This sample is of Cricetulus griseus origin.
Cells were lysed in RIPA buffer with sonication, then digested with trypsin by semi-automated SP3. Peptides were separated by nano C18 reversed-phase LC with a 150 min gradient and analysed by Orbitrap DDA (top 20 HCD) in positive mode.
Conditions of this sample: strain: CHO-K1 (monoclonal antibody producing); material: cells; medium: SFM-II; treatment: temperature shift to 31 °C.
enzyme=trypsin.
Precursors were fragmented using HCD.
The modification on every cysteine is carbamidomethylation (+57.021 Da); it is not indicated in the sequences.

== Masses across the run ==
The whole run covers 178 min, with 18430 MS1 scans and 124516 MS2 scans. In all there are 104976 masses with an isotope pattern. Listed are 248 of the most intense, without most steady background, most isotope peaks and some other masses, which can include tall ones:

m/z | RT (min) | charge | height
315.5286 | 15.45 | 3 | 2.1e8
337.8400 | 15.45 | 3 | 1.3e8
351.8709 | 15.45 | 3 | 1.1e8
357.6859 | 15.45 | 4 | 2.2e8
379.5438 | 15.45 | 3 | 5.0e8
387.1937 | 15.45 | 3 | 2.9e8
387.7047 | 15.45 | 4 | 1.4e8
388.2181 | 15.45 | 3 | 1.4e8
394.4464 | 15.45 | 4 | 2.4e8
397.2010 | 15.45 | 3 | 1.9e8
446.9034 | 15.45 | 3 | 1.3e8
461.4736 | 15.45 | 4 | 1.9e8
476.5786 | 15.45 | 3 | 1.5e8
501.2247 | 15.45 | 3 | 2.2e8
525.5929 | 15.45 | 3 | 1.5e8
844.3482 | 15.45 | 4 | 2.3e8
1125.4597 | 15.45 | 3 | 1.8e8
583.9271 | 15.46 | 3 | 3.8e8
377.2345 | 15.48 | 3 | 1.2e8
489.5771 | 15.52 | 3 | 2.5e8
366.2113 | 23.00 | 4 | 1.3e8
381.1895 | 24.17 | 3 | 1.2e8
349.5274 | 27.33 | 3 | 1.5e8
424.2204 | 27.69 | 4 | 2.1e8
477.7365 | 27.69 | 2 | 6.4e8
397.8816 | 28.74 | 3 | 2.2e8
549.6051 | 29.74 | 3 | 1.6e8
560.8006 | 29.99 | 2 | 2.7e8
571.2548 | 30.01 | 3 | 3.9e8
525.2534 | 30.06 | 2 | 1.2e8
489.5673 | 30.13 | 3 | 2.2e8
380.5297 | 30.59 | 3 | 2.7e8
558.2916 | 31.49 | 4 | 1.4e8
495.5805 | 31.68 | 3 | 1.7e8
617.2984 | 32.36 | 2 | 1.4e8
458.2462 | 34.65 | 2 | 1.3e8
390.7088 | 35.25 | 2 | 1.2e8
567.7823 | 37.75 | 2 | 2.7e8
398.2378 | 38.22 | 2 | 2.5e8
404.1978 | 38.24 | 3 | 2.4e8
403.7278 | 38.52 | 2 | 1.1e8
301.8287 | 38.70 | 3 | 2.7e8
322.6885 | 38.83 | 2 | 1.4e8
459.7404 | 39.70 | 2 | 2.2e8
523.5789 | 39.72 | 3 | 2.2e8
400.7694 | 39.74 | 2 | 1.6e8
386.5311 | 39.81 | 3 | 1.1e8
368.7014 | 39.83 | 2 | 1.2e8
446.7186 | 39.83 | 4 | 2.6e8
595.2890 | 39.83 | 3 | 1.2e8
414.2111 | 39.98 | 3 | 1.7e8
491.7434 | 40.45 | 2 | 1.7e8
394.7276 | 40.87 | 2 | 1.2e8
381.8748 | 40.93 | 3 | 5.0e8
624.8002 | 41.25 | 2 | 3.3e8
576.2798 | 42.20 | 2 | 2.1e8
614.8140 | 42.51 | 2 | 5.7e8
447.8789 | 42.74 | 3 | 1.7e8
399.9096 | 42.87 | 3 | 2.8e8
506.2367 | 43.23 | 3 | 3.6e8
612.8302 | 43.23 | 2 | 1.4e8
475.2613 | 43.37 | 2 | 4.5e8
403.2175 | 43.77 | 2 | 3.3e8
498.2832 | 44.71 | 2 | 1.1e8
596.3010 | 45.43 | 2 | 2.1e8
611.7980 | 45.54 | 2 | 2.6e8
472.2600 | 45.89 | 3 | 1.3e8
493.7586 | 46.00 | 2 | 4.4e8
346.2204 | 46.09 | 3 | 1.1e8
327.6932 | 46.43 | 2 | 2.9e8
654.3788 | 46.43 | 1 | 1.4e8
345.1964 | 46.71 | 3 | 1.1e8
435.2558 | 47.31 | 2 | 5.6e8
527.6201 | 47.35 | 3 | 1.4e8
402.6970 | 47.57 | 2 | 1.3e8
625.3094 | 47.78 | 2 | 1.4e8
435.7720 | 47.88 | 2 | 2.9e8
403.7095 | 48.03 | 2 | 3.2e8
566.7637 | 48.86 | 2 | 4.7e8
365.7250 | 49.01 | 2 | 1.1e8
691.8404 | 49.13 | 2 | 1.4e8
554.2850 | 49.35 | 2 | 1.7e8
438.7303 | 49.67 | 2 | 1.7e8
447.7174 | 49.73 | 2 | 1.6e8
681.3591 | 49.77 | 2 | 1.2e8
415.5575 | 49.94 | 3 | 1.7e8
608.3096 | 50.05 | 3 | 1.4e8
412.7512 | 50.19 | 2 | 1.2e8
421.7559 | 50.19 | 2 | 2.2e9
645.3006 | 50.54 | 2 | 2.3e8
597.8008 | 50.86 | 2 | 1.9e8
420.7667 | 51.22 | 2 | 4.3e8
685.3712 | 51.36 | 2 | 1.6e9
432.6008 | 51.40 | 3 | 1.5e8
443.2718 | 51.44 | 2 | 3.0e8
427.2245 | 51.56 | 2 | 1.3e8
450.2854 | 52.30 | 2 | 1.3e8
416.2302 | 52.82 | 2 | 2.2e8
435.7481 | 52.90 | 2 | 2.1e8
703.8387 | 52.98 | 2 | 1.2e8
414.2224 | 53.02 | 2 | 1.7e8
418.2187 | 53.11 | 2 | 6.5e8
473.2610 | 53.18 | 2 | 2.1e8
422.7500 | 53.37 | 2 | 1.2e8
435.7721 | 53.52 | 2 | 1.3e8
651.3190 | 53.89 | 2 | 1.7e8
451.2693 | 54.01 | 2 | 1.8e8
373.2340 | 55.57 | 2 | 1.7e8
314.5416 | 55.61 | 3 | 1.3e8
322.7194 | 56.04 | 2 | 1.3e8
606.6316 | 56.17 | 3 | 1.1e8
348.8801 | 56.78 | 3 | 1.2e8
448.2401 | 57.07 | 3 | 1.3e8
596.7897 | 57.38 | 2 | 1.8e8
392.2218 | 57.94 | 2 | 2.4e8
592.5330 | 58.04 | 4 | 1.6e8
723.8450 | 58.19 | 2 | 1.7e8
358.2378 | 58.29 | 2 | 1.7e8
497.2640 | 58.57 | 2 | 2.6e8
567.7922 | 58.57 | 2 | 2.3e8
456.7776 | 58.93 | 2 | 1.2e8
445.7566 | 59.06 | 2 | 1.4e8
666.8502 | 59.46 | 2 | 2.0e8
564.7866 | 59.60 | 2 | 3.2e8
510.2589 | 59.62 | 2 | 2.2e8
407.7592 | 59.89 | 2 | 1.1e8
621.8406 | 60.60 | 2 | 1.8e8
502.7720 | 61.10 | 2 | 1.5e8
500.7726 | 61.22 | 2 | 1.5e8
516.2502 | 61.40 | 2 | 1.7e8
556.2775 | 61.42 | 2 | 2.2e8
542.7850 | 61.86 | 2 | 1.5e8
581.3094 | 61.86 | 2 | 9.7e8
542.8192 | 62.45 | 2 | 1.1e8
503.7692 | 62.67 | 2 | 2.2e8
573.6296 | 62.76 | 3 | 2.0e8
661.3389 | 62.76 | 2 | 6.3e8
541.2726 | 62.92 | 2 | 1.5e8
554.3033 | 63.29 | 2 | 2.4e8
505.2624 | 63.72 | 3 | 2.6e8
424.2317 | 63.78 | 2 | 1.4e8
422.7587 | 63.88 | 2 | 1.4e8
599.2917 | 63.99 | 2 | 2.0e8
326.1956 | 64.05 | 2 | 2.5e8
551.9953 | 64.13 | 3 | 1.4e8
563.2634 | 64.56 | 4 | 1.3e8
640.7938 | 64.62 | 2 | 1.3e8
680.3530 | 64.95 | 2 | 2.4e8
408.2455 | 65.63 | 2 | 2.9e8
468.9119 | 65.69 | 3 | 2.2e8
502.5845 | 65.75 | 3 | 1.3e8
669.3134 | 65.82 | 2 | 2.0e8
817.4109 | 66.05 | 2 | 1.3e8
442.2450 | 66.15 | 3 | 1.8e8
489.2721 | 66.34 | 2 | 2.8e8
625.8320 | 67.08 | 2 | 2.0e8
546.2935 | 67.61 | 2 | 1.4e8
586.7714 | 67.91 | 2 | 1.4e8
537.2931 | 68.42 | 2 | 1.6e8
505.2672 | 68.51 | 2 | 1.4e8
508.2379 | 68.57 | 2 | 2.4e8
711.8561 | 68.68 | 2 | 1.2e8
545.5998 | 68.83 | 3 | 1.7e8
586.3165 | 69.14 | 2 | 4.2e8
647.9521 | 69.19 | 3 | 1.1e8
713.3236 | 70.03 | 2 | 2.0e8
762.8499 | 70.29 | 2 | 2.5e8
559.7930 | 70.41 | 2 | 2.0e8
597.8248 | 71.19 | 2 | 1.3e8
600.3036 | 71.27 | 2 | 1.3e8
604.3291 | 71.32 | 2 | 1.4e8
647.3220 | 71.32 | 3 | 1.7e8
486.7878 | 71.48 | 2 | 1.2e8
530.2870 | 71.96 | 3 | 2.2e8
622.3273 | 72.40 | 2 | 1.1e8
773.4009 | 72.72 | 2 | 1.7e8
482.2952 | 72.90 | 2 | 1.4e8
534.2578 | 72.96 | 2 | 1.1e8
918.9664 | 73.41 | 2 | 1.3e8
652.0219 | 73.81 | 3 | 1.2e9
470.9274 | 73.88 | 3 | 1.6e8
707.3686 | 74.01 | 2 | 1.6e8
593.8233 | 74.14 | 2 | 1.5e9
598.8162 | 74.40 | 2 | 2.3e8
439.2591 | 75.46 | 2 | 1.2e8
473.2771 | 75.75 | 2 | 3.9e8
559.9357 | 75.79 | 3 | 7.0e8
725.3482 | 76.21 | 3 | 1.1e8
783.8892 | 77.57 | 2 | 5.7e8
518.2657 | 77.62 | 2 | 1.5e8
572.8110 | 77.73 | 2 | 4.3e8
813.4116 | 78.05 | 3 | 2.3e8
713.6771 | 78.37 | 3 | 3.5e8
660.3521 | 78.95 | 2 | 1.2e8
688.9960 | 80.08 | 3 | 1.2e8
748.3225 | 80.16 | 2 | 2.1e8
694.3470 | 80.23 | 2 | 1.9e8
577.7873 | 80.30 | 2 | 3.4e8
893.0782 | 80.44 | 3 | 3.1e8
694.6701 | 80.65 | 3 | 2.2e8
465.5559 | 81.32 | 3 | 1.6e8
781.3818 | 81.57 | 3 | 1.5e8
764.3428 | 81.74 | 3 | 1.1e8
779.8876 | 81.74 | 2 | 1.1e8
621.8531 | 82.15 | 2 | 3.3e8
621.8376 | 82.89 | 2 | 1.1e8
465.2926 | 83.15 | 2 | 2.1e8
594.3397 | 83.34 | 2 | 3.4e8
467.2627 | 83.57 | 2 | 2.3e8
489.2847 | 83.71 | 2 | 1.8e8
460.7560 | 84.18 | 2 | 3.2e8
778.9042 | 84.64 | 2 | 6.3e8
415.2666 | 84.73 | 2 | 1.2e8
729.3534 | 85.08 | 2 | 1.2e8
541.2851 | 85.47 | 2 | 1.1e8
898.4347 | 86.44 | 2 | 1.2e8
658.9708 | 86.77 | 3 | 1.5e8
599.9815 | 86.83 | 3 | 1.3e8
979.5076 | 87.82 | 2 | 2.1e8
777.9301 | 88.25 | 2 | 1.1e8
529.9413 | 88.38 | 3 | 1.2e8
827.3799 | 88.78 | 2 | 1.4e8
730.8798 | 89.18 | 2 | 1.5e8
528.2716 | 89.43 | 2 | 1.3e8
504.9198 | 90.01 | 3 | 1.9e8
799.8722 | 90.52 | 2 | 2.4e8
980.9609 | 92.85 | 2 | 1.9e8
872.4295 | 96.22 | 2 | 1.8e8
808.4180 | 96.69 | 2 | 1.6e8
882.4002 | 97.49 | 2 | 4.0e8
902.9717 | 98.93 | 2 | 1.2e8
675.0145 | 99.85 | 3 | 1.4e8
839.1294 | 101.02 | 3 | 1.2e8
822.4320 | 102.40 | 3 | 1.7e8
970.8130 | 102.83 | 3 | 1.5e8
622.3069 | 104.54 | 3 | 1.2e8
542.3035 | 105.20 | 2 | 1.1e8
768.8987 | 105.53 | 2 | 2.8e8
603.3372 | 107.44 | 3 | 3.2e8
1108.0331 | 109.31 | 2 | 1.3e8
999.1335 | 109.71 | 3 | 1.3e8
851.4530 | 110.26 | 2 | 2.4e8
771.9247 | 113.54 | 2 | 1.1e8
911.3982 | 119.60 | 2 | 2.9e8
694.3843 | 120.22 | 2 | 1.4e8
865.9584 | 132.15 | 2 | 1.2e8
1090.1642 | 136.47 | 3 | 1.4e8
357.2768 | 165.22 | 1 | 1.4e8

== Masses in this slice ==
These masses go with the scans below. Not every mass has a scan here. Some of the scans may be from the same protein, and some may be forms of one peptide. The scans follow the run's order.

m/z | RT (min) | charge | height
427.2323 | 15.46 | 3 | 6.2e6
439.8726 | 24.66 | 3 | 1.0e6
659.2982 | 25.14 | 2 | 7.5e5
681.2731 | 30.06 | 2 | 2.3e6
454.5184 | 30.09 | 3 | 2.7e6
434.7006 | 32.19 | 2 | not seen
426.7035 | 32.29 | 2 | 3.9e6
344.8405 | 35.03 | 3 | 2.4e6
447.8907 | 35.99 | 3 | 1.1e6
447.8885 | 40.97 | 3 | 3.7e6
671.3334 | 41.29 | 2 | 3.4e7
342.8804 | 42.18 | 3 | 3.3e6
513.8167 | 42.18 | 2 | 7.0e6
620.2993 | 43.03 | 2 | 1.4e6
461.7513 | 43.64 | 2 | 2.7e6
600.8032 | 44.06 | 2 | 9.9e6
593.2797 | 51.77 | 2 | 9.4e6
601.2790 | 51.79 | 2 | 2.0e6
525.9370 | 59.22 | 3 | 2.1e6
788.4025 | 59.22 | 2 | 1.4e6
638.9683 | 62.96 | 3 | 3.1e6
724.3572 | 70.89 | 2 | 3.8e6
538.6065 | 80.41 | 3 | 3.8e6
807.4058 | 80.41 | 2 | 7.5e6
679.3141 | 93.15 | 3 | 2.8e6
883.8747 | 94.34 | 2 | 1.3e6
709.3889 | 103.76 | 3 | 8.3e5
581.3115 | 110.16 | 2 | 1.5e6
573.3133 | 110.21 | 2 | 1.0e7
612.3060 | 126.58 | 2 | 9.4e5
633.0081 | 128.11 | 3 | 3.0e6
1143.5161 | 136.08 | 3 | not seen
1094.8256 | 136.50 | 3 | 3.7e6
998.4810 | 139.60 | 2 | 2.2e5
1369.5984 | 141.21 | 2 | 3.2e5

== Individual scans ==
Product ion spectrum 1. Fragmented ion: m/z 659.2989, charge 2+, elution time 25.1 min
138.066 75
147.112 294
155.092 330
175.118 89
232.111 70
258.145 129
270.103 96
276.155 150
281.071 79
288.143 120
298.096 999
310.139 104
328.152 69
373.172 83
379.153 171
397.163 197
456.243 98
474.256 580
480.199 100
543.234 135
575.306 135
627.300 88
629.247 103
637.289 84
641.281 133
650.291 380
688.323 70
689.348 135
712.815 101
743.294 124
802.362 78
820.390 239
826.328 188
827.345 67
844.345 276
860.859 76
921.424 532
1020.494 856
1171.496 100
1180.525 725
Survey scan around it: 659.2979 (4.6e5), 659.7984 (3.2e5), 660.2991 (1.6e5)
Peaks accounted for: 298.096 [b2]; 1020.494 [y9]; 1180.525 [y10]; 474.256 [y4]; 921.424 [y8]; 650.291 [precursor-H2O²⁺]; 147.112 [y1]; 844.345 [b7]; 820.390 [y7]; 397.163 [b3]; 826.328 [b7-H2O]; 379.153 [b3-H2O]; 276.155 [y2]; 575.306 [y5]; 689.348 [y6]; 258.145 [y2-H2O]; 743.294 [b6]; 310.139 [int. PTE-H2O]; 629.247 [b5]; 1171.496 [b10]; 480.199 [b4-H2O]; 456.243 [y4-H2O]; 270.103 [a2]; 802.362 [y7-H2O]; 328.152 [int. PTE]
Assignment: HCVTMNTPTEK
Confidence: almost certain, 99%
Source protein: Leucine-rich PPR motif-containing protein, mitochondrial (Lrpprc, G3GV47)

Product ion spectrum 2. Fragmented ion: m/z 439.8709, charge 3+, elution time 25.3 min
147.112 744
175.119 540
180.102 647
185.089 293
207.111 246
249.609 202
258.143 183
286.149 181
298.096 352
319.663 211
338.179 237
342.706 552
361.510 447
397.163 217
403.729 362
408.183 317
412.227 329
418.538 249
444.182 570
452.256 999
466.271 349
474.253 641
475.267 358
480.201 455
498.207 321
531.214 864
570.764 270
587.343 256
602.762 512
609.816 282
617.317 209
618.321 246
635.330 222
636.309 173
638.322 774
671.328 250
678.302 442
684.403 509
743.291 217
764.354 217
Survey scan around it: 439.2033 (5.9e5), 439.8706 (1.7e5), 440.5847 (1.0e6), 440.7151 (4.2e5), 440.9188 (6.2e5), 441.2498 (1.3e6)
Same neutral mass as scan 1, at another charge and at about the same time. Shared peaks include scan 1's b2, b3, b6, y1 and y4.
Peaks accounted for: 147.112 [y1]; 180.102 [y3-H2O²⁺]; 474.253 [y4]; 480.201 [b4-H2O]; 298.096 [b2]; 498.207 [b4]; 671.328 [y6-H2O]; 397.163 [b3]; 743.291 [b6]; 249.609 [b4²⁺]; 258.143 [y2-H2O]
Assignment: HCVTMNTPTEK
Confidence: highly likely, 90%
Source protein: Leucine-rich PPR motif-containing protein, mitochondrial (Lrpprc, G3GV47)

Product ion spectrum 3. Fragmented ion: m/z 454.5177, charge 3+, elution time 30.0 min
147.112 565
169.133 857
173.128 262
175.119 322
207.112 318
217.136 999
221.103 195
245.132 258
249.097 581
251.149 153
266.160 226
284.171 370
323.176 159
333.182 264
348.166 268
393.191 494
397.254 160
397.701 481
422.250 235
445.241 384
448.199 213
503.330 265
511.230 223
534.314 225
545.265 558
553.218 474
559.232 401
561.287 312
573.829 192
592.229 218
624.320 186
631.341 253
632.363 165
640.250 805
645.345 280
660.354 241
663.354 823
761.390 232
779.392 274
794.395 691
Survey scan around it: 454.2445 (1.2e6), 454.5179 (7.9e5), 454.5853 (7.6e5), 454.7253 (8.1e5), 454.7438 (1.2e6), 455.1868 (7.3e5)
Peaks accounted for: 640.250 [y5]; 393.191 [y3]; 553.218 [y4]; 559.232 [b5]; 175.119 [y1]
Assignment: DKEDAYSCSMR
Confidence: almost certain, 99%
Source protein: Leucine-rich PPR motif-containing protein, mitochondrial (Lrpprc, G3GV47)

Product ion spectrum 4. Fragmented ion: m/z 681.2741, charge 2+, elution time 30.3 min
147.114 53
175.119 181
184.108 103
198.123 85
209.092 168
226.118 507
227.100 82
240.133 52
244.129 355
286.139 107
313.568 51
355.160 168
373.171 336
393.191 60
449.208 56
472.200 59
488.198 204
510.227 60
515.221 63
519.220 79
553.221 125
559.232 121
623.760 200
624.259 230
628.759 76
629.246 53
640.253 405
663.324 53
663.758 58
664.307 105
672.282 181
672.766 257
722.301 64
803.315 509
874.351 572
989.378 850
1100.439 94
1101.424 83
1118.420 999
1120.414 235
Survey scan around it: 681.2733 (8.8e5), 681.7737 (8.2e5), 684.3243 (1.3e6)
The same neutral mass as scan 3, at another charge and at about the same time. The peaks in common include that scan's b5, y1, y3, y4 and y5.
Peaks accounted for: 1118.420 [y9]; 989.378 [y8]; 874.351 [y7]; 803.315 [y6]; 226.118 [b2-H2O]; 640.253 [y5]; 244.129 [b2]; 373.171 [b3]; 672.766 [precursor-NH3²⁺]; 624.259 [y10²⁺ M+1]; 488.198 [b4]; 623.760 [y10²⁺]; 175.119 [y1]; 355.160 [b3-H2O]; 553.221 [y4]; 559.232 [b5]; 227.100 [b2-NH3]; 722.301 [b6]; 393.191 [y3]
Assignment: DKEDAYSCSMR
Confidence: almost certain, 99%
Source protein: Leucine-rich PPR motif-containing protein, mitochondrial (Lrpprc, G3GV47)

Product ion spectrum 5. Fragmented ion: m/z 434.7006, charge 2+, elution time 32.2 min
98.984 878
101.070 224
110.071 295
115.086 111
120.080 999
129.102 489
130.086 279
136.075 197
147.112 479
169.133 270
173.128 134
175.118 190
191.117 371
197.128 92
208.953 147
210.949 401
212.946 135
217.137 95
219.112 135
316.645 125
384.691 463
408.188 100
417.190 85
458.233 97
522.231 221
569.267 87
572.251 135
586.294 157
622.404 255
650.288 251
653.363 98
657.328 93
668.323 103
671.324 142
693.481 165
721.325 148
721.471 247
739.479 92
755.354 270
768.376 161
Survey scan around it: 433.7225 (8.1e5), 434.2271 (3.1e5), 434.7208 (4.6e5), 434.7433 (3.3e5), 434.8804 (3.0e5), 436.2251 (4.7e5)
Peaks accounted for: 120.080 [Imm-F]; 191.117 [a2]; 650.288 [y5]; 101.070 [Imm-Q]; 522.231 [y4]; 175.118 [y1]; 586.294 [y5-CH4SO]; 721.325 [y6]; 219.112 [b2]; 316.645 [y5-H2O²⁺]; 458.233 [y4-CH4SO]; 657.328 [y6-CH4SO]
Assignment: FAQAEM(+15.99)R
Confidence: almost certain, 99%
Source protein: Leucine-rich PPR motif-containing protein, mitochondrial (Lrpprc, G3GV47)

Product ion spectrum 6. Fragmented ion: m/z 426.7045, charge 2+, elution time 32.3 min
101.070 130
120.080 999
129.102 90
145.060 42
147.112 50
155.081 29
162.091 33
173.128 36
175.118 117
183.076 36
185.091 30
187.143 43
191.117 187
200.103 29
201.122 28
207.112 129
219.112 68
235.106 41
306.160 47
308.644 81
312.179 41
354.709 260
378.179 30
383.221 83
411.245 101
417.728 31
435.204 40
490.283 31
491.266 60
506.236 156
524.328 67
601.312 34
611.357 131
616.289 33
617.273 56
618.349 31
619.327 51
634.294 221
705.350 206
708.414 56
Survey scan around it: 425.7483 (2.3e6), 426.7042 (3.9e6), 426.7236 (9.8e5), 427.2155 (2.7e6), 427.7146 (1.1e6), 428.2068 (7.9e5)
Compared with scan 5, the neutral mass is about 15.99 Da lighter. Shared peaks include scan 5's b2 and y1. Moved by the same mass: that scan's y4 to 506.236, y5 to 634.294.
Peaks accounted for: 120.080 [Imm-F]; 634.294 [y5]; 191.117 [a2]; 506.236 [y4]; 101.070 [Imm-Q]; 175.118 [y1]; 308.644 [y5-H2O²⁺]; 219.112 [b2]; 617.273 [y5-NH3]; 306.160 [y2]; 435.204 [y3]; 616.289 [y5-H2O]; 200.103 [int. AQ]
Assignment: FAQAEMR
Confidence: almost certain, 98%
Source protein: Leucine-rich PPR motif-containing protein, mitochondrial (Lrpprc, G3GV47)

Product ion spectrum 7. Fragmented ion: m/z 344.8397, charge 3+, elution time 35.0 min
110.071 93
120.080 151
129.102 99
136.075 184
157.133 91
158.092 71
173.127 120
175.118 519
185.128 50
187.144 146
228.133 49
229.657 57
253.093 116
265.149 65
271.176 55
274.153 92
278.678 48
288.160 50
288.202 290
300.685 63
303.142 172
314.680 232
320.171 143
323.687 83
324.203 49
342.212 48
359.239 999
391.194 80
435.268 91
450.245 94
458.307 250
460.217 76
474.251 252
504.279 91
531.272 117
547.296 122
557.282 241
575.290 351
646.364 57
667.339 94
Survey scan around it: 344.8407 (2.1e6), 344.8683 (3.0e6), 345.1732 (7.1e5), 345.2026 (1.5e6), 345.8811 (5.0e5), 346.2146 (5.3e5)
Peaks accounted for: 175.118 [y1]; 136.075 [Imm-Y]; 667.339 [y5]; 110.071 [Imm-H]; 504.279 [y4]; 391.194 [y3]; 460.217 [y7²⁺]; 158.092 [y1-NH3]
Assignment: LDHYLTDR
Confidence: almost certain, 99%
Source protein: Leucine-rich PPR motif-containing protein, mitochondrial (Lrpprc, G3GV47)

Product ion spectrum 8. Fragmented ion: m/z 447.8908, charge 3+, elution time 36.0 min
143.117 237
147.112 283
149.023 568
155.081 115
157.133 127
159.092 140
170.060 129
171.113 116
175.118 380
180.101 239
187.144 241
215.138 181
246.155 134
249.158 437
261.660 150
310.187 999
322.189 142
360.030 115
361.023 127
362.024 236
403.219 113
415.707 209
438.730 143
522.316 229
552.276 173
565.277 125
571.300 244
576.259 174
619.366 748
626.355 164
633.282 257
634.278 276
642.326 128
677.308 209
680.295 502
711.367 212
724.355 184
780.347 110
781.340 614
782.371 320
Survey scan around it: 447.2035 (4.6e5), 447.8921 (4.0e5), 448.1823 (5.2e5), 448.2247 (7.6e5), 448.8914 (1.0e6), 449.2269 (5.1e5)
Peaks accounted for: 175.118 [y1]; 571.300 [y5]; 642.326 [b5]; 403.219 [y3]
Assignment: RDLQEEPAPMR
Confidence: highly likely, 90%
Source protein: Leucine-rich PPR motif-containing protein, mitochondrial (Lrpprc, G3GV47)

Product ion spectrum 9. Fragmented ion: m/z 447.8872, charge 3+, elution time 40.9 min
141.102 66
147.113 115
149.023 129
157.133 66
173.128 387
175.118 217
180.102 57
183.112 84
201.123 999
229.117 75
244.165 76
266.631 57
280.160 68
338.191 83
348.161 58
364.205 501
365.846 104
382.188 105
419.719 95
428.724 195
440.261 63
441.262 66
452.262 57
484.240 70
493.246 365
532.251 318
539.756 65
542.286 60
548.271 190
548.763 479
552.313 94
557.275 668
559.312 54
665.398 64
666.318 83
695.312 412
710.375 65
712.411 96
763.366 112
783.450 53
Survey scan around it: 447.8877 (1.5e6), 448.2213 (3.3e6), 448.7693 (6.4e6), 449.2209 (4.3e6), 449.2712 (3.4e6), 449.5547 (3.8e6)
Peaks accounted for: 201.123 [a2]; 557.275 [y9²⁺]; 364.205 [y6²⁺]; 548.763 [y9-NH3²⁺]; 493.246 [y8²⁺]; 175.118 [y1]; 428.724 [y7²⁺]; 548.271 [y9-H2O²⁺]; 419.719 [y7-H2O²⁺]; 229.117 [b2]; 484.240 [y8-H2O²⁺]; 280.160 [y4²⁺]; 710.375 [y6-NH3]; 542.286 [y4-NH3]; 559.312 [y4]
Assignment: DLQEEPAPMRR
Confidence: almost certain, 99%
Source protein: Leucine-rich PPR motif-containing protein, mitochondrial (Lrpprc, G3GV47)

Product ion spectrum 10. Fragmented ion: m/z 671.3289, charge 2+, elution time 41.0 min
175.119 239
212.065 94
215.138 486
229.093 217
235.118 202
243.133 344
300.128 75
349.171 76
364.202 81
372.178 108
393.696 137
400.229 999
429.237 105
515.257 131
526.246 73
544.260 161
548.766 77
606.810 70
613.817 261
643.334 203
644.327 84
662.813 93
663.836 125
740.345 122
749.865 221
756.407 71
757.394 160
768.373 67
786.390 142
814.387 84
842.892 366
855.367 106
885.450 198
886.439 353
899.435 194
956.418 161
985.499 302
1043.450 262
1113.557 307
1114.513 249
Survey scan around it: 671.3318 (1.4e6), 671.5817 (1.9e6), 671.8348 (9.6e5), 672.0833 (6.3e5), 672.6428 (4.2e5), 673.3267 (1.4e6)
Peaks accounted for: 1113.557 [y9]; 985.499 [y8]; 613.817 [y10²⁺]; 175.119 [y1]; 662.813 [precursor-NH3²⁺]; 364.202 [y6²⁺]; 548.766 [y9-NH3²⁺]
Assignment: DLQEEPAPMRR
Confidence: almost certain, 99%
Source protein: Leucine-rich PPR motif-containing protein, mitochondrial (Lrpprc, G3GV47)
Probable co-eluting peptide: IEPHHTAVLGEGDNVQVENKDPQR, 4+, precursor 671.33. Ions: 243.133 [b2]; 400.229 [y3]; 515.257 [y4]; 757.394 [y6]; 786.390 [b7]; 885.450 [b8]; 886.439 [y7]

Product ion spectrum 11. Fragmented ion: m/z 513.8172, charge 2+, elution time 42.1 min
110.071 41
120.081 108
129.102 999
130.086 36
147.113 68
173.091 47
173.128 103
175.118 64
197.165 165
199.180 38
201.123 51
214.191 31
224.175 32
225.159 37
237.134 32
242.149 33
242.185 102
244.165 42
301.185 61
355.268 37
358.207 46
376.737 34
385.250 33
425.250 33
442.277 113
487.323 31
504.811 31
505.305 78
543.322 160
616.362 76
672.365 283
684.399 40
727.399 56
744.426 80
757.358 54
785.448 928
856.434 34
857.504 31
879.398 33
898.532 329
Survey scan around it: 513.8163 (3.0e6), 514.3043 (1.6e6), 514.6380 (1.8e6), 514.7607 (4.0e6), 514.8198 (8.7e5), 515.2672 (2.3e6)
Peaks accounted for: 785.448 [y7]; 898.532 [y8]; 672.365 [y6]; 543.322 [y5]; 442.277 [y4]; 242.185 [b2]; 505.305 [precursor-NH3²⁺]; 175.118 [y1]; 225.159 [b2-NH3]; 355.268 [b3]; 425.250 [y4-NH3]; 224.175 [b2-H2O]; 504.811 [precursor-H2O²⁺]; 214.191 [a2]
Assignment: KIIETPGIR
Confidence: almost certain, 99%
Source protein: Leucine-rich PPR motif-containing protein, mitochondrial (Lrpprc, G3GV47)
Probable co-eluting peptide: KKVEAQLQELQVK, 3+, precursor 514.30. Ions: 147.113 [y1]; 487.323 [y4]; 616.362 [y5]; 684.399 [b6]; 744.426 [y6]; 857.504 [y7]

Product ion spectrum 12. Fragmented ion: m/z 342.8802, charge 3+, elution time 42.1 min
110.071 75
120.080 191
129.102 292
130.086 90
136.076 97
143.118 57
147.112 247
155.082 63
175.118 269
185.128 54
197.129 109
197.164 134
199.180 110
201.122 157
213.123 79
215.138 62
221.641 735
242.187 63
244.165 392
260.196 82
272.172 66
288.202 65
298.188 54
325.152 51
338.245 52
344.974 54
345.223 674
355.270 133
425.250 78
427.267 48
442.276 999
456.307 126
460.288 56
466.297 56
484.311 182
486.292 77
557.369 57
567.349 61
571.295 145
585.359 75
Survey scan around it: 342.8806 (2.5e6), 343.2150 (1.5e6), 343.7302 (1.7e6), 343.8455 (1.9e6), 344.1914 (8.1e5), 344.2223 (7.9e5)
Same neutral mass as scan 11, in a different charge state and at about the same time. Shared peaks include scan 11's b2, b3, y1 and y4.
Peaks accounted for: 442.276 [y4]; 221.641 [y4²⁺]; 345.223 [y3]; 175.118 [y1]; 484.311 [b4]; 355.270 [b3]; 425.250 [y4-NH3]; 585.359 [b5]; 288.202 [y2]; 155.082 [int. PG]; 242.187 [b2]; 567.349 [b5-H2O]; 466.297 [b4-H2O]; 338.245 [b3-NH3]
Assignment: KIIETPGIR
Confidence: almost certain, 99%
Source protein: Leucine-rich PPR motif-containing protein, mitochondrial (Lrpprc, G3GV47)

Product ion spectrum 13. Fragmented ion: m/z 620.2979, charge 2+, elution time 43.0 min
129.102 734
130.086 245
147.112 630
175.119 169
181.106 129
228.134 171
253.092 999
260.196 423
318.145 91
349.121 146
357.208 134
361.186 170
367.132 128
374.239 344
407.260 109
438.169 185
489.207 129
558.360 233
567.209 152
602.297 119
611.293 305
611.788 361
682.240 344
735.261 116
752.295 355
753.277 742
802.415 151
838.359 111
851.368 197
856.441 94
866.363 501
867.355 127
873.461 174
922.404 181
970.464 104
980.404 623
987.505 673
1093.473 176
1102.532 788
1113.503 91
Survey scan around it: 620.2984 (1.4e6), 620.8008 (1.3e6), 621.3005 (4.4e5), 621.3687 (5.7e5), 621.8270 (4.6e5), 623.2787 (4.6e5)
Peaks accounted for: 253.092 [b2]; 1102.532 [y10]; 753.277 [b7]; 129.102 [y1-H2O]; 987.505 [y9]; 147.112 [y1]; 980.404 [b9]; 866.363 [b8]; 260.196 [y2]; 611.788 [precursor-NH3²⁺]; 374.239 [y3]; 682.240 [b6]; 611.293 [precursor-H2O²⁺]; 130.086 [y1-NH3]; 558.360 [y5]; 438.169 [b4]; 1093.473 [b10]; 873.461 [y8]; 228.134 [int. LN]; 567.209 [b5]; 802.415 [y7]; 349.121 [b3-H2O]; 357.208 [y3-NH3]; 367.132 [b3]; 735.261 [b7-H2O]; 838.359 [a8]; 856.441 [y8-NH3]
Assignment: HDNAEDALNLK
Confidence: almost certain, 99%
Source protein: Leucine-rich PPR motif-containing protein, mitochondrial (Lrpprc, G3GV47)

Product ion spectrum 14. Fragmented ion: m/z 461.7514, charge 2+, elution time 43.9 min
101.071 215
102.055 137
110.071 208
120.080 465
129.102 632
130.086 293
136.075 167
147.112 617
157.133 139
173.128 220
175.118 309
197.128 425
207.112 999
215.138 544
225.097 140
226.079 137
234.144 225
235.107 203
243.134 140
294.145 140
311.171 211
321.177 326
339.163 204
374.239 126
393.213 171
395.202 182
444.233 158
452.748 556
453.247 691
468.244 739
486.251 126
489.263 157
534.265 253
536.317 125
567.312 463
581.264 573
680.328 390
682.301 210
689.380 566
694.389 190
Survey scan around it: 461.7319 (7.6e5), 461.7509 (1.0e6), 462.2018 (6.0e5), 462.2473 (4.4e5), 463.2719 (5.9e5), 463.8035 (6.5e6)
Peaks accounted for: 468.244 [y4]; 129.102 [y1-H2O]; 147.112 [y1]; 452.748 [precursor-H2O²⁺]; 120.080 [Imm-F]; 567.312 [y5]; 321.177 [y3]; 130.086 [y1-NH3]; 234.144 [y2]; 101.071 [a1]; 339.163 [b3-NH3]; 225.097 [b2-H2O]; 226.079 [b2-NH3]
Assignment: QNIVFSSK
Confidence: almost certain, 99%
Source protein: Leucine-rich PPR motif-containing protein, mitochondrial (Lrpprc, G3GV47)

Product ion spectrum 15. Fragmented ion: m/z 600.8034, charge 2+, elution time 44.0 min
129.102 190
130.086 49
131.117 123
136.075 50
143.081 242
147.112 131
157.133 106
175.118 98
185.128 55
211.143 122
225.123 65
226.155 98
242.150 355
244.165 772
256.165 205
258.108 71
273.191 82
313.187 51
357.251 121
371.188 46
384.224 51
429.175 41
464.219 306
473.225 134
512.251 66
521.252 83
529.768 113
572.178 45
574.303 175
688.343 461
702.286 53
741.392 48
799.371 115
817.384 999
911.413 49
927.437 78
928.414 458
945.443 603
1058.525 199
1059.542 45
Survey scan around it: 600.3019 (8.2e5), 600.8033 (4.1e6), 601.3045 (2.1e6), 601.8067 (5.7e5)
Peaks accounted for: 817.384 [y7]; 244.165 [y2]; 945.443 [y8]; 688.343 [y6]; 928.414 [y8-NH3]; 242.150 [int. LQ]; 464.219 [y8-H2O²⁺]; 143.081 [b2]; 256.165 [b3]; 1058.525 [y9]; 129.102 [y1-H2O]; 574.303 [y5]; 473.225 [y8²⁺]; 147.112 [y1]; 211.143 [int. LP]; 357.251 [y3]; 799.371 [y7-H2O]; 529.768 [y9²⁺]; 157.133 [int. AL-CO]; 226.155 [y2-H2O]; 521.252 [y9-NH3²⁺]; 927.437 [y8-H2O]; 258.108 [int. QE]; 185.128 [int. AL]; 313.187 [int. ALQ]; 384.224 [b4]; 130.086 [y1-NH3]; 429.175 [int. QENG]
Assignment: AALQENGCLPK
Confidence: almost certain, 99%
Source protein: Leucine-rich PPR motif-containing protein, mitochondrial (Lrpprc, G3GV47)

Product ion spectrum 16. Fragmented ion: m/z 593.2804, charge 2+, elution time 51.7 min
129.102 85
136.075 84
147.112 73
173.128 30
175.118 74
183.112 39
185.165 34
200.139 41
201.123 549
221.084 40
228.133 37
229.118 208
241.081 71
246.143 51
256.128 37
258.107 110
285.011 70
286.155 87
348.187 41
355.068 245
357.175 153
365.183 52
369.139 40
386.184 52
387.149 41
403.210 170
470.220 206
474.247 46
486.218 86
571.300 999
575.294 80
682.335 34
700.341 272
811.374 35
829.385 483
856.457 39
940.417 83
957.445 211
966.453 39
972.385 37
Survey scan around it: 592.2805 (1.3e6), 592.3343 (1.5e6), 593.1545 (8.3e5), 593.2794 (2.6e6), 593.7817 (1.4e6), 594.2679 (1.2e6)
Relative to scan 9, this peptide measures about 156.09 Da lighter. The peaks in common include scan 9's b2 and y1. Moved by the same mass, divided by the ion's charge: scan 9's y4 to 403.210 (y3 here), y6²⁺ to 286.155 (y5²⁺ here).
Peaks accounted for: 571.300 [y5]; 201.123 [a2]; 829.385 [y7]; 700.341 [y6]; 957.445 [y8]; 229.118 [b2]; 470.220 [y8-H2O²⁺]; 403.210 [y3]; 357.175 [b3]; 258.107 [int. QE]; 286.155 [y5²⁺]; 486.218 [b4]; 940.417 [y8-NH3]; 175.118 [y1]; 386.184 [y3-NH3]; 474.247 [y4]; 387.149 [int. QEE]; 369.139 [int. QEE-H2O]; 811.374 [y7-H2O]; 682.335 [y6-H2O]
Assignment: DLQEEPAPMR
Confidence: almost certain, 99%
Source protein: Leucine-rich PPR motif-containing protein, mitochondrial (Lrpprc, G3GV47)

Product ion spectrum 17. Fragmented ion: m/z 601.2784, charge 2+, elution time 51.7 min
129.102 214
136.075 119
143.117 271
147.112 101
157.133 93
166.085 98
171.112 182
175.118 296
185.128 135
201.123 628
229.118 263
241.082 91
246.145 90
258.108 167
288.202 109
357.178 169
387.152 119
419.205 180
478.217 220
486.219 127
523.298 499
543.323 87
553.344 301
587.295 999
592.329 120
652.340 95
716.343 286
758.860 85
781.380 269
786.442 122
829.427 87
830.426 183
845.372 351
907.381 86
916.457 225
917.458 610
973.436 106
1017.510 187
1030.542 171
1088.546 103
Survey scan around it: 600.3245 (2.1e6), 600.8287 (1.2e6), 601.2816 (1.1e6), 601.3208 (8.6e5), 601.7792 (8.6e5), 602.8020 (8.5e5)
Against scan 16, the neutral mass is about 16.00 Da heavier. Shared peaks include that scan's b2, b3, b4 and y1. Moved by the same mass: scan 16's y3 to 419.205, y5 to 587.295, y6 to 716.343, y7 to 845.372, y8 to 973.436.
Peaks accounted for: 587.295 [y5]; 201.123 [a2]; 523.298 [y5-CH4SO]; 845.372 [y7]; 175.118 [y1]; 716.343 [y6]; 781.380 [y7-CH4SO]; 229.118 [b2]; 478.217 [y8-H2O²⁺]; 419.205 [y3]; 357.178 [b3]; 258.108 [int. QE]; 486.219 [b4]; 387.152 [int. QEE]; 973.436 [y8]; 652.340 [y6-CH4SO]
Assignment: DLQEEPAPM(+15.99)R
Confidence: almost certain, 99%
Source protein: Leucine-rich PPR motif-containing protein, mitochondrial (Lrpprc, G3GV47)

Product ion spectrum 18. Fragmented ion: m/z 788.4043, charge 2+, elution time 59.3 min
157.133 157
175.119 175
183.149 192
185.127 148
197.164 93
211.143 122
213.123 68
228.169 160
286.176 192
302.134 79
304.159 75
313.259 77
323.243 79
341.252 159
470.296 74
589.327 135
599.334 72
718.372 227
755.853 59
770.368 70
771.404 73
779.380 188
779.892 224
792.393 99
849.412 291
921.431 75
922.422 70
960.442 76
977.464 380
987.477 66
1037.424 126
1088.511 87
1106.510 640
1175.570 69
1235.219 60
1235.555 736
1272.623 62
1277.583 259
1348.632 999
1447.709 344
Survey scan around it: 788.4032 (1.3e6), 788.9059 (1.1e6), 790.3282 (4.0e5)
Peaks accounted for: 1348.632 [y11]; 1235.555 [y10]; 1106.510 [y9]; 977.464 [y8]; 1447.709 [y12]; 849.412 [y7]; 718.372 [y6]; 779.892 [precursor-NH3²⁺]; 286.176 [int. TAL]; 175.119 [y1]; 228.169 [b2]; 341.252 [b3]; 157.133 [int. AL-CO]; 185.127 [int. AL]; 589.327 [y5]; 211.143 [b2-NH3]; 1088.511 [b9]; 302.134 [int. ETA]; 323.243 [b3-H2O]; 313.259 [a3]; 960.442 [y8-NH3]; 304.159 [y2]; 470.296 [b4]; 599.334 [b5]; 987.477 [b8]; 1272.623 [b11]
Assignment: KVIEEQMETALER
Confidence: almost certain, 99%
Source protein: Leucine-rich PPR motif-containing protein, mitochondrial (Lrpprc, G3GV47)

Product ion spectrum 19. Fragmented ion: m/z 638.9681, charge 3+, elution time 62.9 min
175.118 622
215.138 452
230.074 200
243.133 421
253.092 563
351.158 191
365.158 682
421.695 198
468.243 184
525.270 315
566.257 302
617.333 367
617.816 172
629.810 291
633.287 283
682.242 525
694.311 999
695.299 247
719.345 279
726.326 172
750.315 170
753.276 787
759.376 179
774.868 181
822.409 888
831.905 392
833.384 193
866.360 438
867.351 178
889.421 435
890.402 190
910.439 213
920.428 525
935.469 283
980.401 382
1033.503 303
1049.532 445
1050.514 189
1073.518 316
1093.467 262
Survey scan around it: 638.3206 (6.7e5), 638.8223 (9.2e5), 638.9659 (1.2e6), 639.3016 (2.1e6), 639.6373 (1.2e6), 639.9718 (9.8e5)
Compared with scan 13, the neutral mass is about 675.30 Da heavier. The peaks in common include scan 13's b2, b6, b7, b8 and b9. Moved by the same mass: scan 13's y1 to 822.409 (y6 here), y3 to 1049.532 (y8 here).
Peaks accounted for: 694.311 [y5]; 822.409 [y6]; 753.276 [b7]; 175.118 [y1]; 253.092 [b2]; 682.242 [b6]; 1049.532 [y8]; 866.360 [b8]; 889.421 [y15²⁺]; 831.905 [y14²⁺]; 980.401 [b9]; 617.333 [y10²⁺]; 525.270 [y8²⁺]; 566.257 [y4]; 633.287 [precursor-NH3³⁺]; 230.074 [int. DN]; 468.243 [y7²⁺]
Assignment: HDNAEDALNLKQEFDR
Confidence: almost certain, 99%
Source protein: Leucine-rich PPR motif-containing protein, mitochondrial (Lrpprc, G3GV47)

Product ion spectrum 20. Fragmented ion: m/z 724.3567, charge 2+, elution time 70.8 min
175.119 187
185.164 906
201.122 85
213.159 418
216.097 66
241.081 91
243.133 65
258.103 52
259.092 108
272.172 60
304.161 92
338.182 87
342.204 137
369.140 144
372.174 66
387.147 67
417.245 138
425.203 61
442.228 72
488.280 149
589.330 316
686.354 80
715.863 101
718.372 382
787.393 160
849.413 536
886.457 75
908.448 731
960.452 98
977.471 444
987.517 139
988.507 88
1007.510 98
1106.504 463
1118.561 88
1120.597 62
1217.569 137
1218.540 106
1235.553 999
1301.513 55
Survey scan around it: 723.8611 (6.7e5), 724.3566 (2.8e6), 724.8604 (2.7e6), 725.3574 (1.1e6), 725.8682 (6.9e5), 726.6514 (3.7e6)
Relative to scan 18, this peptide measures about 128.10 Da lighter. Recurring here: scan 18's y1, y2, y5, y6, y7, y8, y9 and y10. Moved by the same mass: scan 18's b3 to 213.159 (b2 here), b4 to 342.204 (b3 here).
Peaks accounted for: 1235.553 [y10]; 185.164 [a2]; 849.413 [y7]; 1106.504 [y9]; 977.471 [y8]; 213.159 [b2]; 718.372 [y6]; 589.330 [y5]; 175.119 [y1]; 488.280 [y4]; 417.245 [y3]; 342.204 [b3]; 259.092 [int. EE]; 1218.540 [y10-NH3]; 304.161 [y2]; 241.081 [int. EE-H2O]; 372.174 [int. IEE]; 243.133 [int. IE]
Assignment: VIEEQMETALER
Confidence: almost certain, 99%
Source protein: Leucine-rich PPR motif-containing protein, mitochondrial (Lrpprc, G3GV47)

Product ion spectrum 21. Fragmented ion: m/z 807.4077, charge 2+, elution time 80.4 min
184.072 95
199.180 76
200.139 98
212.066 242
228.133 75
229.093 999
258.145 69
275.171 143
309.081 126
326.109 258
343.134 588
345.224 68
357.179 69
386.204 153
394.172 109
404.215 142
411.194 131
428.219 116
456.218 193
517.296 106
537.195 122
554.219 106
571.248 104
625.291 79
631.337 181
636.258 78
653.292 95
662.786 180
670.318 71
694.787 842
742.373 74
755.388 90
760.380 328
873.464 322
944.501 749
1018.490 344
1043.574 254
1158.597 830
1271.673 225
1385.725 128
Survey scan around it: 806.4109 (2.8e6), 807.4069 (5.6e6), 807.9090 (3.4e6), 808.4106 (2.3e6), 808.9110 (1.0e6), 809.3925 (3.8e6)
Peaks accounted for: 229.093 [b2]; 1158.597 [y10]; 944.501 [y8]; 343.134 [b3]; 760.380 [y6]; 873.464 [y7]; 326.109 [b3-NH3]; 1043.574 [y9]; 212.066 [b2-NH3]; 1271.673 [y11]; 456.218 [b4]; 631.337 [y5]; 386.204 [y3-H2O]; 275.171 [y2]; 404.215 [y3]; 1385.725 [y12]; 517.296 [y4]; 554.219 [b5-NH3]; 571.248 [b5]; 200.139 [int. NI-CO]; 653.292 [b6-NH3]; 228.133 [int. NI]; 742.373 [y6-H2O]; 670.318 [b6]; 258.145 [y2-NH3]; 357.179 [int. IEN]
Assignment: NNNIDVAIENIEQK
Confidence: almost certain, 99%
Source protein: Leucine-rich PPR motif-containing protein, mitochondrial (Lrpprc, G3GV47)

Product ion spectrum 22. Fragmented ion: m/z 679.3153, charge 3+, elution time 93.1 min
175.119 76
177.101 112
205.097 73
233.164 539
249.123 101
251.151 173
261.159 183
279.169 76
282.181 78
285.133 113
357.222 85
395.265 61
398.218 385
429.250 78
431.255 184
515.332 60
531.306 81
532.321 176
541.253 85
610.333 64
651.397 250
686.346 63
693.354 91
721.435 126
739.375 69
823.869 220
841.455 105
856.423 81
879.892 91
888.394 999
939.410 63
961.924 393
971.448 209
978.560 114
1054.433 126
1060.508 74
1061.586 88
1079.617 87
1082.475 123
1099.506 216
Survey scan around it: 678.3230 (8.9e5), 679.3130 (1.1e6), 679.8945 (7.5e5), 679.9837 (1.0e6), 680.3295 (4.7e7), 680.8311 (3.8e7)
Peaks accounted for: 888.394 [y13²⁺]; 233.164 [a2]; 961.924 [y14²⁺]; 823.869 [y12²⁺]; 261.159 [b2]; 841.455 [y6]; 175.119 [y1]; 686.346 [y10²⁺]; 515.332 [y4]
Assignment: LFECDRDQMYYNLLR
Confidence: almost certain, 99%
Source protein: Leucine-rich PPR motif-containing protein, mitochondrial (Lrpprc, G3GV47)

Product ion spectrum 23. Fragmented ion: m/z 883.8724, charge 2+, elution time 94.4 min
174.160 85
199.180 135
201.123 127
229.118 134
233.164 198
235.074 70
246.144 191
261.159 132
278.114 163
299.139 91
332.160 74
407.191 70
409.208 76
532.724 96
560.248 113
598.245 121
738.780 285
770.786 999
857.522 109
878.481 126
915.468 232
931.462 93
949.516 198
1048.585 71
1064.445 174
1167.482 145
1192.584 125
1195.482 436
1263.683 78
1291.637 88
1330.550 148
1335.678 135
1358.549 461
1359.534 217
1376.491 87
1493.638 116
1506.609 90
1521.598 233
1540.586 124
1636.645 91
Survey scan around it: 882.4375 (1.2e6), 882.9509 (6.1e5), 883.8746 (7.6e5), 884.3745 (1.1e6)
Peaks accounted for: 1358.549 [b10]; 1195.482 [b9]; 1521.598 [b11]; 1359.534 [y10-H2O]; 233.164 [a2]; 246.144 [y2]; 1064.445 [b8]; 1330.550 [a10]; 1167.482 [a9]; 229.118 [y2-NH3]; 261.159 [b2]; 598.245 [b9²⁺]; 532.724 [b8²⁺]; 1636.645 [y12-NH3]; 1506.609 [y11]; 409.208 [y3]
Assignment: LFECDRDQMYYNL
Confidence: more likely than not, 80%
Not ruled out: none of these, less likely, 20%
Source protein: Leucine-rich PPR motif-containing protein, mitochondrial (Lrpprc, G3GV47), if the peptide is right

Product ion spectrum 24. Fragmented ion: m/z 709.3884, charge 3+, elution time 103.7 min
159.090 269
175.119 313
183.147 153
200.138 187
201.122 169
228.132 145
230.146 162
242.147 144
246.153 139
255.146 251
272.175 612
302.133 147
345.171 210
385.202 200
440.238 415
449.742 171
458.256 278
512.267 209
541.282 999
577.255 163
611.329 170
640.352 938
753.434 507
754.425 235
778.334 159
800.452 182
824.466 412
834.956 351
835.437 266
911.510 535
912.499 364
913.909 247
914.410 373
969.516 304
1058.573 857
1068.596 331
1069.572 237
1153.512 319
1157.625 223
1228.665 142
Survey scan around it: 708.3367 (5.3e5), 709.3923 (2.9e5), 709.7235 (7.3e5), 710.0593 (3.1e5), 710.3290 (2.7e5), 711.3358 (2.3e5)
Peaks accounted for: 541.282 [y5]; 640.352 [y6]; 1058.573 [y10]; 911.510 [y9]; 753.434 [y7]; 440.238 [y4]; 824.466 [y8]; 834.956 [y16²⁺]; 1068.596 [b10]; 175.119 [y1]; 969.516 [b9]; 458.256 [b4]; 835.437 [b16-NH3²⁺]; 1157.625 [y11]; 345.171 [b3]; 512.267 [int. PITEA]; 449.742 [b8²⁺]; 201.122 [int. VT]; 230.146 [b2]; 302.133 [int. TEA]; 1228.665 [y12]; 246.153 [y2]
Assignment: TKDLPITEAVFSALVTGHAR
Confidence: almost certain, 99%
Source protein: Leucine-rich PPR motif-containing protein, mitochondrial (Lrpprc, G3GV47)

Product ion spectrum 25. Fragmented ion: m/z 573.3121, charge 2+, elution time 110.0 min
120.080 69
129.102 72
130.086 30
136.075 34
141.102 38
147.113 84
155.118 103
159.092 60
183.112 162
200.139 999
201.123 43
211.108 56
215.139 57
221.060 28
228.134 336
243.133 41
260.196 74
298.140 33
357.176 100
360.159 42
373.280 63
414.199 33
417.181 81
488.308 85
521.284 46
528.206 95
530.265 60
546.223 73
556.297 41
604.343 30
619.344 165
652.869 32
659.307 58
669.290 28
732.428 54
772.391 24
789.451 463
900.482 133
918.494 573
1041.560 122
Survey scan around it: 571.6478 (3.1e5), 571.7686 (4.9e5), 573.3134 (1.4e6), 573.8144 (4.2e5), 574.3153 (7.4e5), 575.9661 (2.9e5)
Peaks accounted for: 200.139 [a2]; 918.494 [y8]; 789.451 [y7]; 228.134 [b2]; 619.344 [y5]; 900.482 [y8-H2O]; 357.176 [b3]; 488.308 [y4]; 147.113 [y1]; 417.181 [int. GIMD]; 260.196 [y2]; 129.102 [y1-H2O]; 373.280 [y3]; 215.139 [int. LE-CO]; 211.108 [b2-NH3]; 732.428 [y6]; 360.159 [int. IMD]; 243.133 [int. LE]; 414.199 [b4]; 130.086 [y1-NH3]
Assignment: NLEGIMDILK
Confidence: almost certain, 99%
Source protein: Leucine-rich PPR motif-containing protein, mitochondrial (Lrpprc, G3GV47)

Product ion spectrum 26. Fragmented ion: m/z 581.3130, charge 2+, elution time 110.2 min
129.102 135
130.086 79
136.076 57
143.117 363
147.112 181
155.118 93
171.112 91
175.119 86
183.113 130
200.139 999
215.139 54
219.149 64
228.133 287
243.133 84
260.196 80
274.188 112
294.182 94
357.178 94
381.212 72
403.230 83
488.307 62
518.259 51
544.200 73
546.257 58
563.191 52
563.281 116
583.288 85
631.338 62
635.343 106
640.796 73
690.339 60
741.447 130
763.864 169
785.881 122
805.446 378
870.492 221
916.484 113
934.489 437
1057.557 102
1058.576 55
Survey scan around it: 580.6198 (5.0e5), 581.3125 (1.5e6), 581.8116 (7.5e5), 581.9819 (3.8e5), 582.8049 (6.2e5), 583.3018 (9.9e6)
Relative to scan 25, the neutral mass is about 16.00 Da heavier. The peaks in common include that scan's b2, b3, y1, y2 and y4. Moved by the same mass: scan 25's y5 to 635.343, y7 to 805.446, y8 to 934.489.
Peaks accounted for: 200.139 [a2]; 934.489 [y8]; 805.446 [y7]; 143.117 [int. GI-CO]; 228.133 [b2]; 870.492 [y8-CH4SO]; 147.112 [y1]; 129.102 [y1-H2O]; 741.447 [y7-CH4SO]; 916.484 [y8-H2O]; 635.343 [y5]; 357.178 [b3]; 171.112 [int. GI]; 243.133 [int. LE]; 403.230 [y7²⁺]; 260.196 [y2]; 130.086 [y1-NH3]; 488.307 [y4]; 215.139 [int. LE-CO]
Assignment: NLEGIM(+15.99)DILK
Confidence: almost certain, 99%
Source protein: Leucine-rich PPR motif-containing protein, mitochondrial (Lrpprc, G3GV47)

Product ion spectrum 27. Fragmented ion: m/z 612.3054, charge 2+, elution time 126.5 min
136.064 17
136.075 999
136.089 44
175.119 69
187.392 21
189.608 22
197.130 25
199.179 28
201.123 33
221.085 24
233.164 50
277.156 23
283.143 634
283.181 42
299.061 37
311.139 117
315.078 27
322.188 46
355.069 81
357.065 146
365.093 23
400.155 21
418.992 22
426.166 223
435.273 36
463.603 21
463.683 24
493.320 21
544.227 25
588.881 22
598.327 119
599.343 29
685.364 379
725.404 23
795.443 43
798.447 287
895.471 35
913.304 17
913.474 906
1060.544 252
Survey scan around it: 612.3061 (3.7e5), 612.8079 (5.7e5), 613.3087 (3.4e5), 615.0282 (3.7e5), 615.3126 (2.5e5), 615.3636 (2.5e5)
Peaks accounted for: 136.075 [Imm-Y]; 913.474 [y7]; 283.143 [a2]; 685.364 [y5]; 798.447 [y6]; 1060.544 [y8]; 426.166 [b3]; 598.327 [y4]; 311.139 [b2]; 175.119 [y1]; 322.188 [y2]; 435.273 [y3]; 895.471 [y7-H2O]; 201.123 [int. LS]; 277.156 [int. YL]
Assignment: YFDLSYLFR
Confidence: almost certain, 99%
Source protein: Leucine-rich PPR motif-containing protein, mitochondrial (Lrpprc, G3GV47)

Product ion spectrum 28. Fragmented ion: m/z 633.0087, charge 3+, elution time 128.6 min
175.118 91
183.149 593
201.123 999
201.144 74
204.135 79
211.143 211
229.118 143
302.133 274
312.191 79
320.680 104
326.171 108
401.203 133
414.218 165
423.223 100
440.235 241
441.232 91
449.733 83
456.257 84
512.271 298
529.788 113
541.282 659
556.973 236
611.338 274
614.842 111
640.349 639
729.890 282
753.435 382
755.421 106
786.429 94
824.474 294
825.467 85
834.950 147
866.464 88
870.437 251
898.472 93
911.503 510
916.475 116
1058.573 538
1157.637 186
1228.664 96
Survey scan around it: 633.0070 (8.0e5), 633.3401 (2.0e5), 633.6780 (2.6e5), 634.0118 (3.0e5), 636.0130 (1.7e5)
Compared with scan 24, the neutral mass is about 229.14 Da lighter. The peaks in common include scan 24's y6, y7, y8, y9, y10, y11, y12 and y16²⁺. Shifted by that mass: scan 24's b4 to 229.118 (b2 here).
Peaks accounted for: 201.123 [a2]; 541.282 [y5]; 640.349 [y6]; 183.149 [int. LP-CO]; 1058.573 [y10]; 911.503 [y9]; 753.435 [y7]; 512.271 [int. PITEA]; 824.474 [y8]; 729.890 [y14²⁺]; 302.133 [int. TEA]; 611.338 [int. PITEAV]; 440.235 [y4]; 556.973 [y16³⁺]; 211.143 [int. LP]; 1157.637 [y11]; 834.950 [y16²⁺]; 229.118 [b2]; 401.203 [int. TEAV]; 529.788 [y10²⁺]; 614.842 [y12²⁺]; 326.171 [b3]; 320.680 [y6²⁺]; 1228.664 [y12]; 786.429 [y15²⁺]; 175.118 [y1]; 441.232 [int. PITE]; 456.257 [y9²⁺]; 312.191 [int. PIT]
Assignment: DLPITEAVFSALVTGHAR
Confidence: almost certain, 99%
Source protein: Leucine-rich PPR motif-containing protein, mitochondrial (Lrpprc, G3GV47)

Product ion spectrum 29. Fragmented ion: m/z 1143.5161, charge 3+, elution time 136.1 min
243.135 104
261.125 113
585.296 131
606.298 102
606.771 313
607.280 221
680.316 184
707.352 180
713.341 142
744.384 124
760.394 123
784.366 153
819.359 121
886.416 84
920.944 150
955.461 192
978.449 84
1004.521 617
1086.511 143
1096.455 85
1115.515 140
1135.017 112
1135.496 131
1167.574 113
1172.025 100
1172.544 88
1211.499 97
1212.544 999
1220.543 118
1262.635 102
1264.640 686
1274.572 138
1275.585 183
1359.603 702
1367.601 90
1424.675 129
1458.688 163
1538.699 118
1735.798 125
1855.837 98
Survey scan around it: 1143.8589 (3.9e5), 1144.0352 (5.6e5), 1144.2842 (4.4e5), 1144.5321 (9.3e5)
Peaks accounted for: 1212.544 [y10]; 1359.603 [y11]; 606.771 [y10²⁺]; 955.461 [y8]; 680.316 [y11²⁺]; 1458.688 [y12]; 1115.515 [y9]; 1735.798 [y14]; 760.394 [b7]; 1220.543 [y20-NH3²⁺]; 261.125 [b2]; 243.135 [int. EL]
Assignment: IM(+15.99)TELGVDPDQDTYVNYVFPCFDNVASFR
Confidence: highly likely, 90%
Source protein: Leucine-rich PPR motif-containing protein, mitochondrial (Lrpprc, G3GV47)

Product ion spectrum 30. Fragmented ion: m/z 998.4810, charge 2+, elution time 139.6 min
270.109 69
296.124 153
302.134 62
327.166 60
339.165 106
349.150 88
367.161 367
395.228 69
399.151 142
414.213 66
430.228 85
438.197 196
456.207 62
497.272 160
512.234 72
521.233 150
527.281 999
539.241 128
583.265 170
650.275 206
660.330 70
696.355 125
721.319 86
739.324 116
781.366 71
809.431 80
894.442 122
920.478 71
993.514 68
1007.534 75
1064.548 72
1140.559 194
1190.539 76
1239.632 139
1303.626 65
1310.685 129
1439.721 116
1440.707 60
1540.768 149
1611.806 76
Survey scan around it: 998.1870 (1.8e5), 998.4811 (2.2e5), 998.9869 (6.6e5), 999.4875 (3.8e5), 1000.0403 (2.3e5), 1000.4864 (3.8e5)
Peaks accounted for: 367.161 [b4-H2O]; 438.197 [b5-H2O]; 1140.559 [y9]; 497.272 [y4]; 296.124 [b3-H2O]; 1540.768 [y13]; 1239.632 [y10]; 1310.685 [y11]; 539.241 [b6-H2O]; 739.324 [b8-H2O]; 1439.721 [y12]; 1611.806 [y14]; 920.478 [y7]; 660.330 [y5]; 414.213 [int. LYH]; 456.207 [b5]; 302.134 [int. ATE]; 327.166 [int. PSAA]
Assignment: EPSAATEAVGYFLYHLID
Confidence: almost certain, 99%
Source protein: Leucine-rich PPR motif-containing protein, mitochondrial (Lrpprc, G3GV47)

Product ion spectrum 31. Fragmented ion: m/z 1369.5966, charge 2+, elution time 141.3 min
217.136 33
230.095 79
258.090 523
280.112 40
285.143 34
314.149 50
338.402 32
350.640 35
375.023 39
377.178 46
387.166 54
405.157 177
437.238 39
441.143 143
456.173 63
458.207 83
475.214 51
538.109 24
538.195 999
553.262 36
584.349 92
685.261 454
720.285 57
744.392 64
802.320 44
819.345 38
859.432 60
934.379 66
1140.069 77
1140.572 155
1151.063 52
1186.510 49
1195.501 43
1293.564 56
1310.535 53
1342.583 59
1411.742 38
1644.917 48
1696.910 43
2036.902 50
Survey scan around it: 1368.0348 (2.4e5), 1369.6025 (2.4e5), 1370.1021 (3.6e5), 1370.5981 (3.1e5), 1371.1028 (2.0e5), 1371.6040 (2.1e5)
Peaks accounted for: 538.195 [y4]; 258.090 [int. PC]; 685.261 [y5]; 405.157 [int. FPC]; 441.143 [y3]; 230.095 [int. PC-CO]; 744.392 [b7]; 456.173 [int. DPDQ]; 859.432 [b8]; 720.285 [int. PDQDTY]; 475.214 [b4]; 2036.902 [b18-NH3]; 377.178 [int. YVN]; 217.136 [a2]
Assignment: IMTELGVDPDQDTYVNYVFPCFD
Confidence: highly likely, 90%
Source protein: Leucine-rich PPR motif-containing protein, mitochondrial (Lrpprc, G3GV47)

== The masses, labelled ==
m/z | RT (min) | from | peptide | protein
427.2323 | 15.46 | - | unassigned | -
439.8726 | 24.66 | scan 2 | HCVTMNTPTEK | Lrpprc
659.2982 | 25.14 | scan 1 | HCVTMNTPTEK | Lrpprc
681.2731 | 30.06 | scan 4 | DKEDAYSCSMR | Lrpprc
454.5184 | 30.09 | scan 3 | DKEDAYSCSMR | Lrpprc
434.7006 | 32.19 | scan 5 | FAQAEM(+15.99)R | Lrpprc
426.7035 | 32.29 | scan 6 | FAQAEMR | Lrpprc
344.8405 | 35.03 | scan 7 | LDHYLTDR | Lrpprc
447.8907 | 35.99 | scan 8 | RDLQEEPAPMR | Lrpprc
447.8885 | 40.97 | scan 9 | DLQEEPAPMRR | Lrpprc
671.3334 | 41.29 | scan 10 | DLQEEPAPMRR | Lrpprc
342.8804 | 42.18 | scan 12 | KIIETPGIR | Lrpprc
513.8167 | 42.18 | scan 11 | KIIETPGIR | Lrpprc
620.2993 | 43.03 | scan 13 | HDNAEDALNLK | Lrpprc
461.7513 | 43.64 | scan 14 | QNIVFSSK | Lrpprc
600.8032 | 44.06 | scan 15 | AALQENGCLPK | Lrpprc
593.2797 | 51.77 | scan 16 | DLQEEPAPMR | Lrpprc
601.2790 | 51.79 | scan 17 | DLQEEPAPM(+15.99)R | Lrpprc
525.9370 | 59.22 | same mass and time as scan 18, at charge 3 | KVIEEQMETALER | Lrpprc
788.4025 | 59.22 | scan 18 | KVIEEQMETALER | Lrpprc
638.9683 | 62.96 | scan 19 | HDNAEDALNLKQEFDR | Lrpprc
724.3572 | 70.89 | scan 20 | VIEEQMETALER | Lrpprc
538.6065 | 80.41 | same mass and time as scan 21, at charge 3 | NNNIDVAIENIEQK | Lrpprc
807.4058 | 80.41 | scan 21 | NNNIDVAIENIEQK | Lrpprc
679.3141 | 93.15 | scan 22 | LFECDRDQMYYNLLR | Lrpprc
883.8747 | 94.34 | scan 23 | LFECDRDQMYYNL (uncertain) | Lrpprc, if the peptide is right
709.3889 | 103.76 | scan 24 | TKDLPITEAVFSALVTGHAR | Lrpprc
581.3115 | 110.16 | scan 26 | NLEGIM(+15.99)DILK | Lrpprc
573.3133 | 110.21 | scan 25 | NLEGIMDILK | Lrpprc
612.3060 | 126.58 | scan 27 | YFDLSYLFR | Lrpprc
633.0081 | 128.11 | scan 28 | DLPITEAVFSALVTGHAR | Lrpprc
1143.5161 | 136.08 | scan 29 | IM(+15.99)TELGVDPDQDTYVNYVFPCFDNVASFR | Lrpprc
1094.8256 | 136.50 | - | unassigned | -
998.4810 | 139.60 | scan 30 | EPSAATEAVGYFLYHLID | Lrpprc
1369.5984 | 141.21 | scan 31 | IMTELGVDPDQDTYVNYVFPCFD | Lrpprc

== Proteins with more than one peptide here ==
- Scans 1, 2, 3, 4, 5, 6, 7, 8, 9, 10, 11, 12, 13, 14, 15, 16, 17, 18, 19, 20, 21, 22, 24, 25, 26, 27, 28, 29, 30 and 31: 23 peptides of Leucine-rich PPR motif-containing protein, mitochondrial (Lrpprc, G3GV47). These scans cover residues 66-77, 224-243, 295-302, 378-388, 453-502, 506-512, 572-589, 723-738, 908-916, 948-962, 1060-1067, 1188-1201, 1213-1234 and 1314-1324 of its 1392 residues. Scan 23 may belong here too.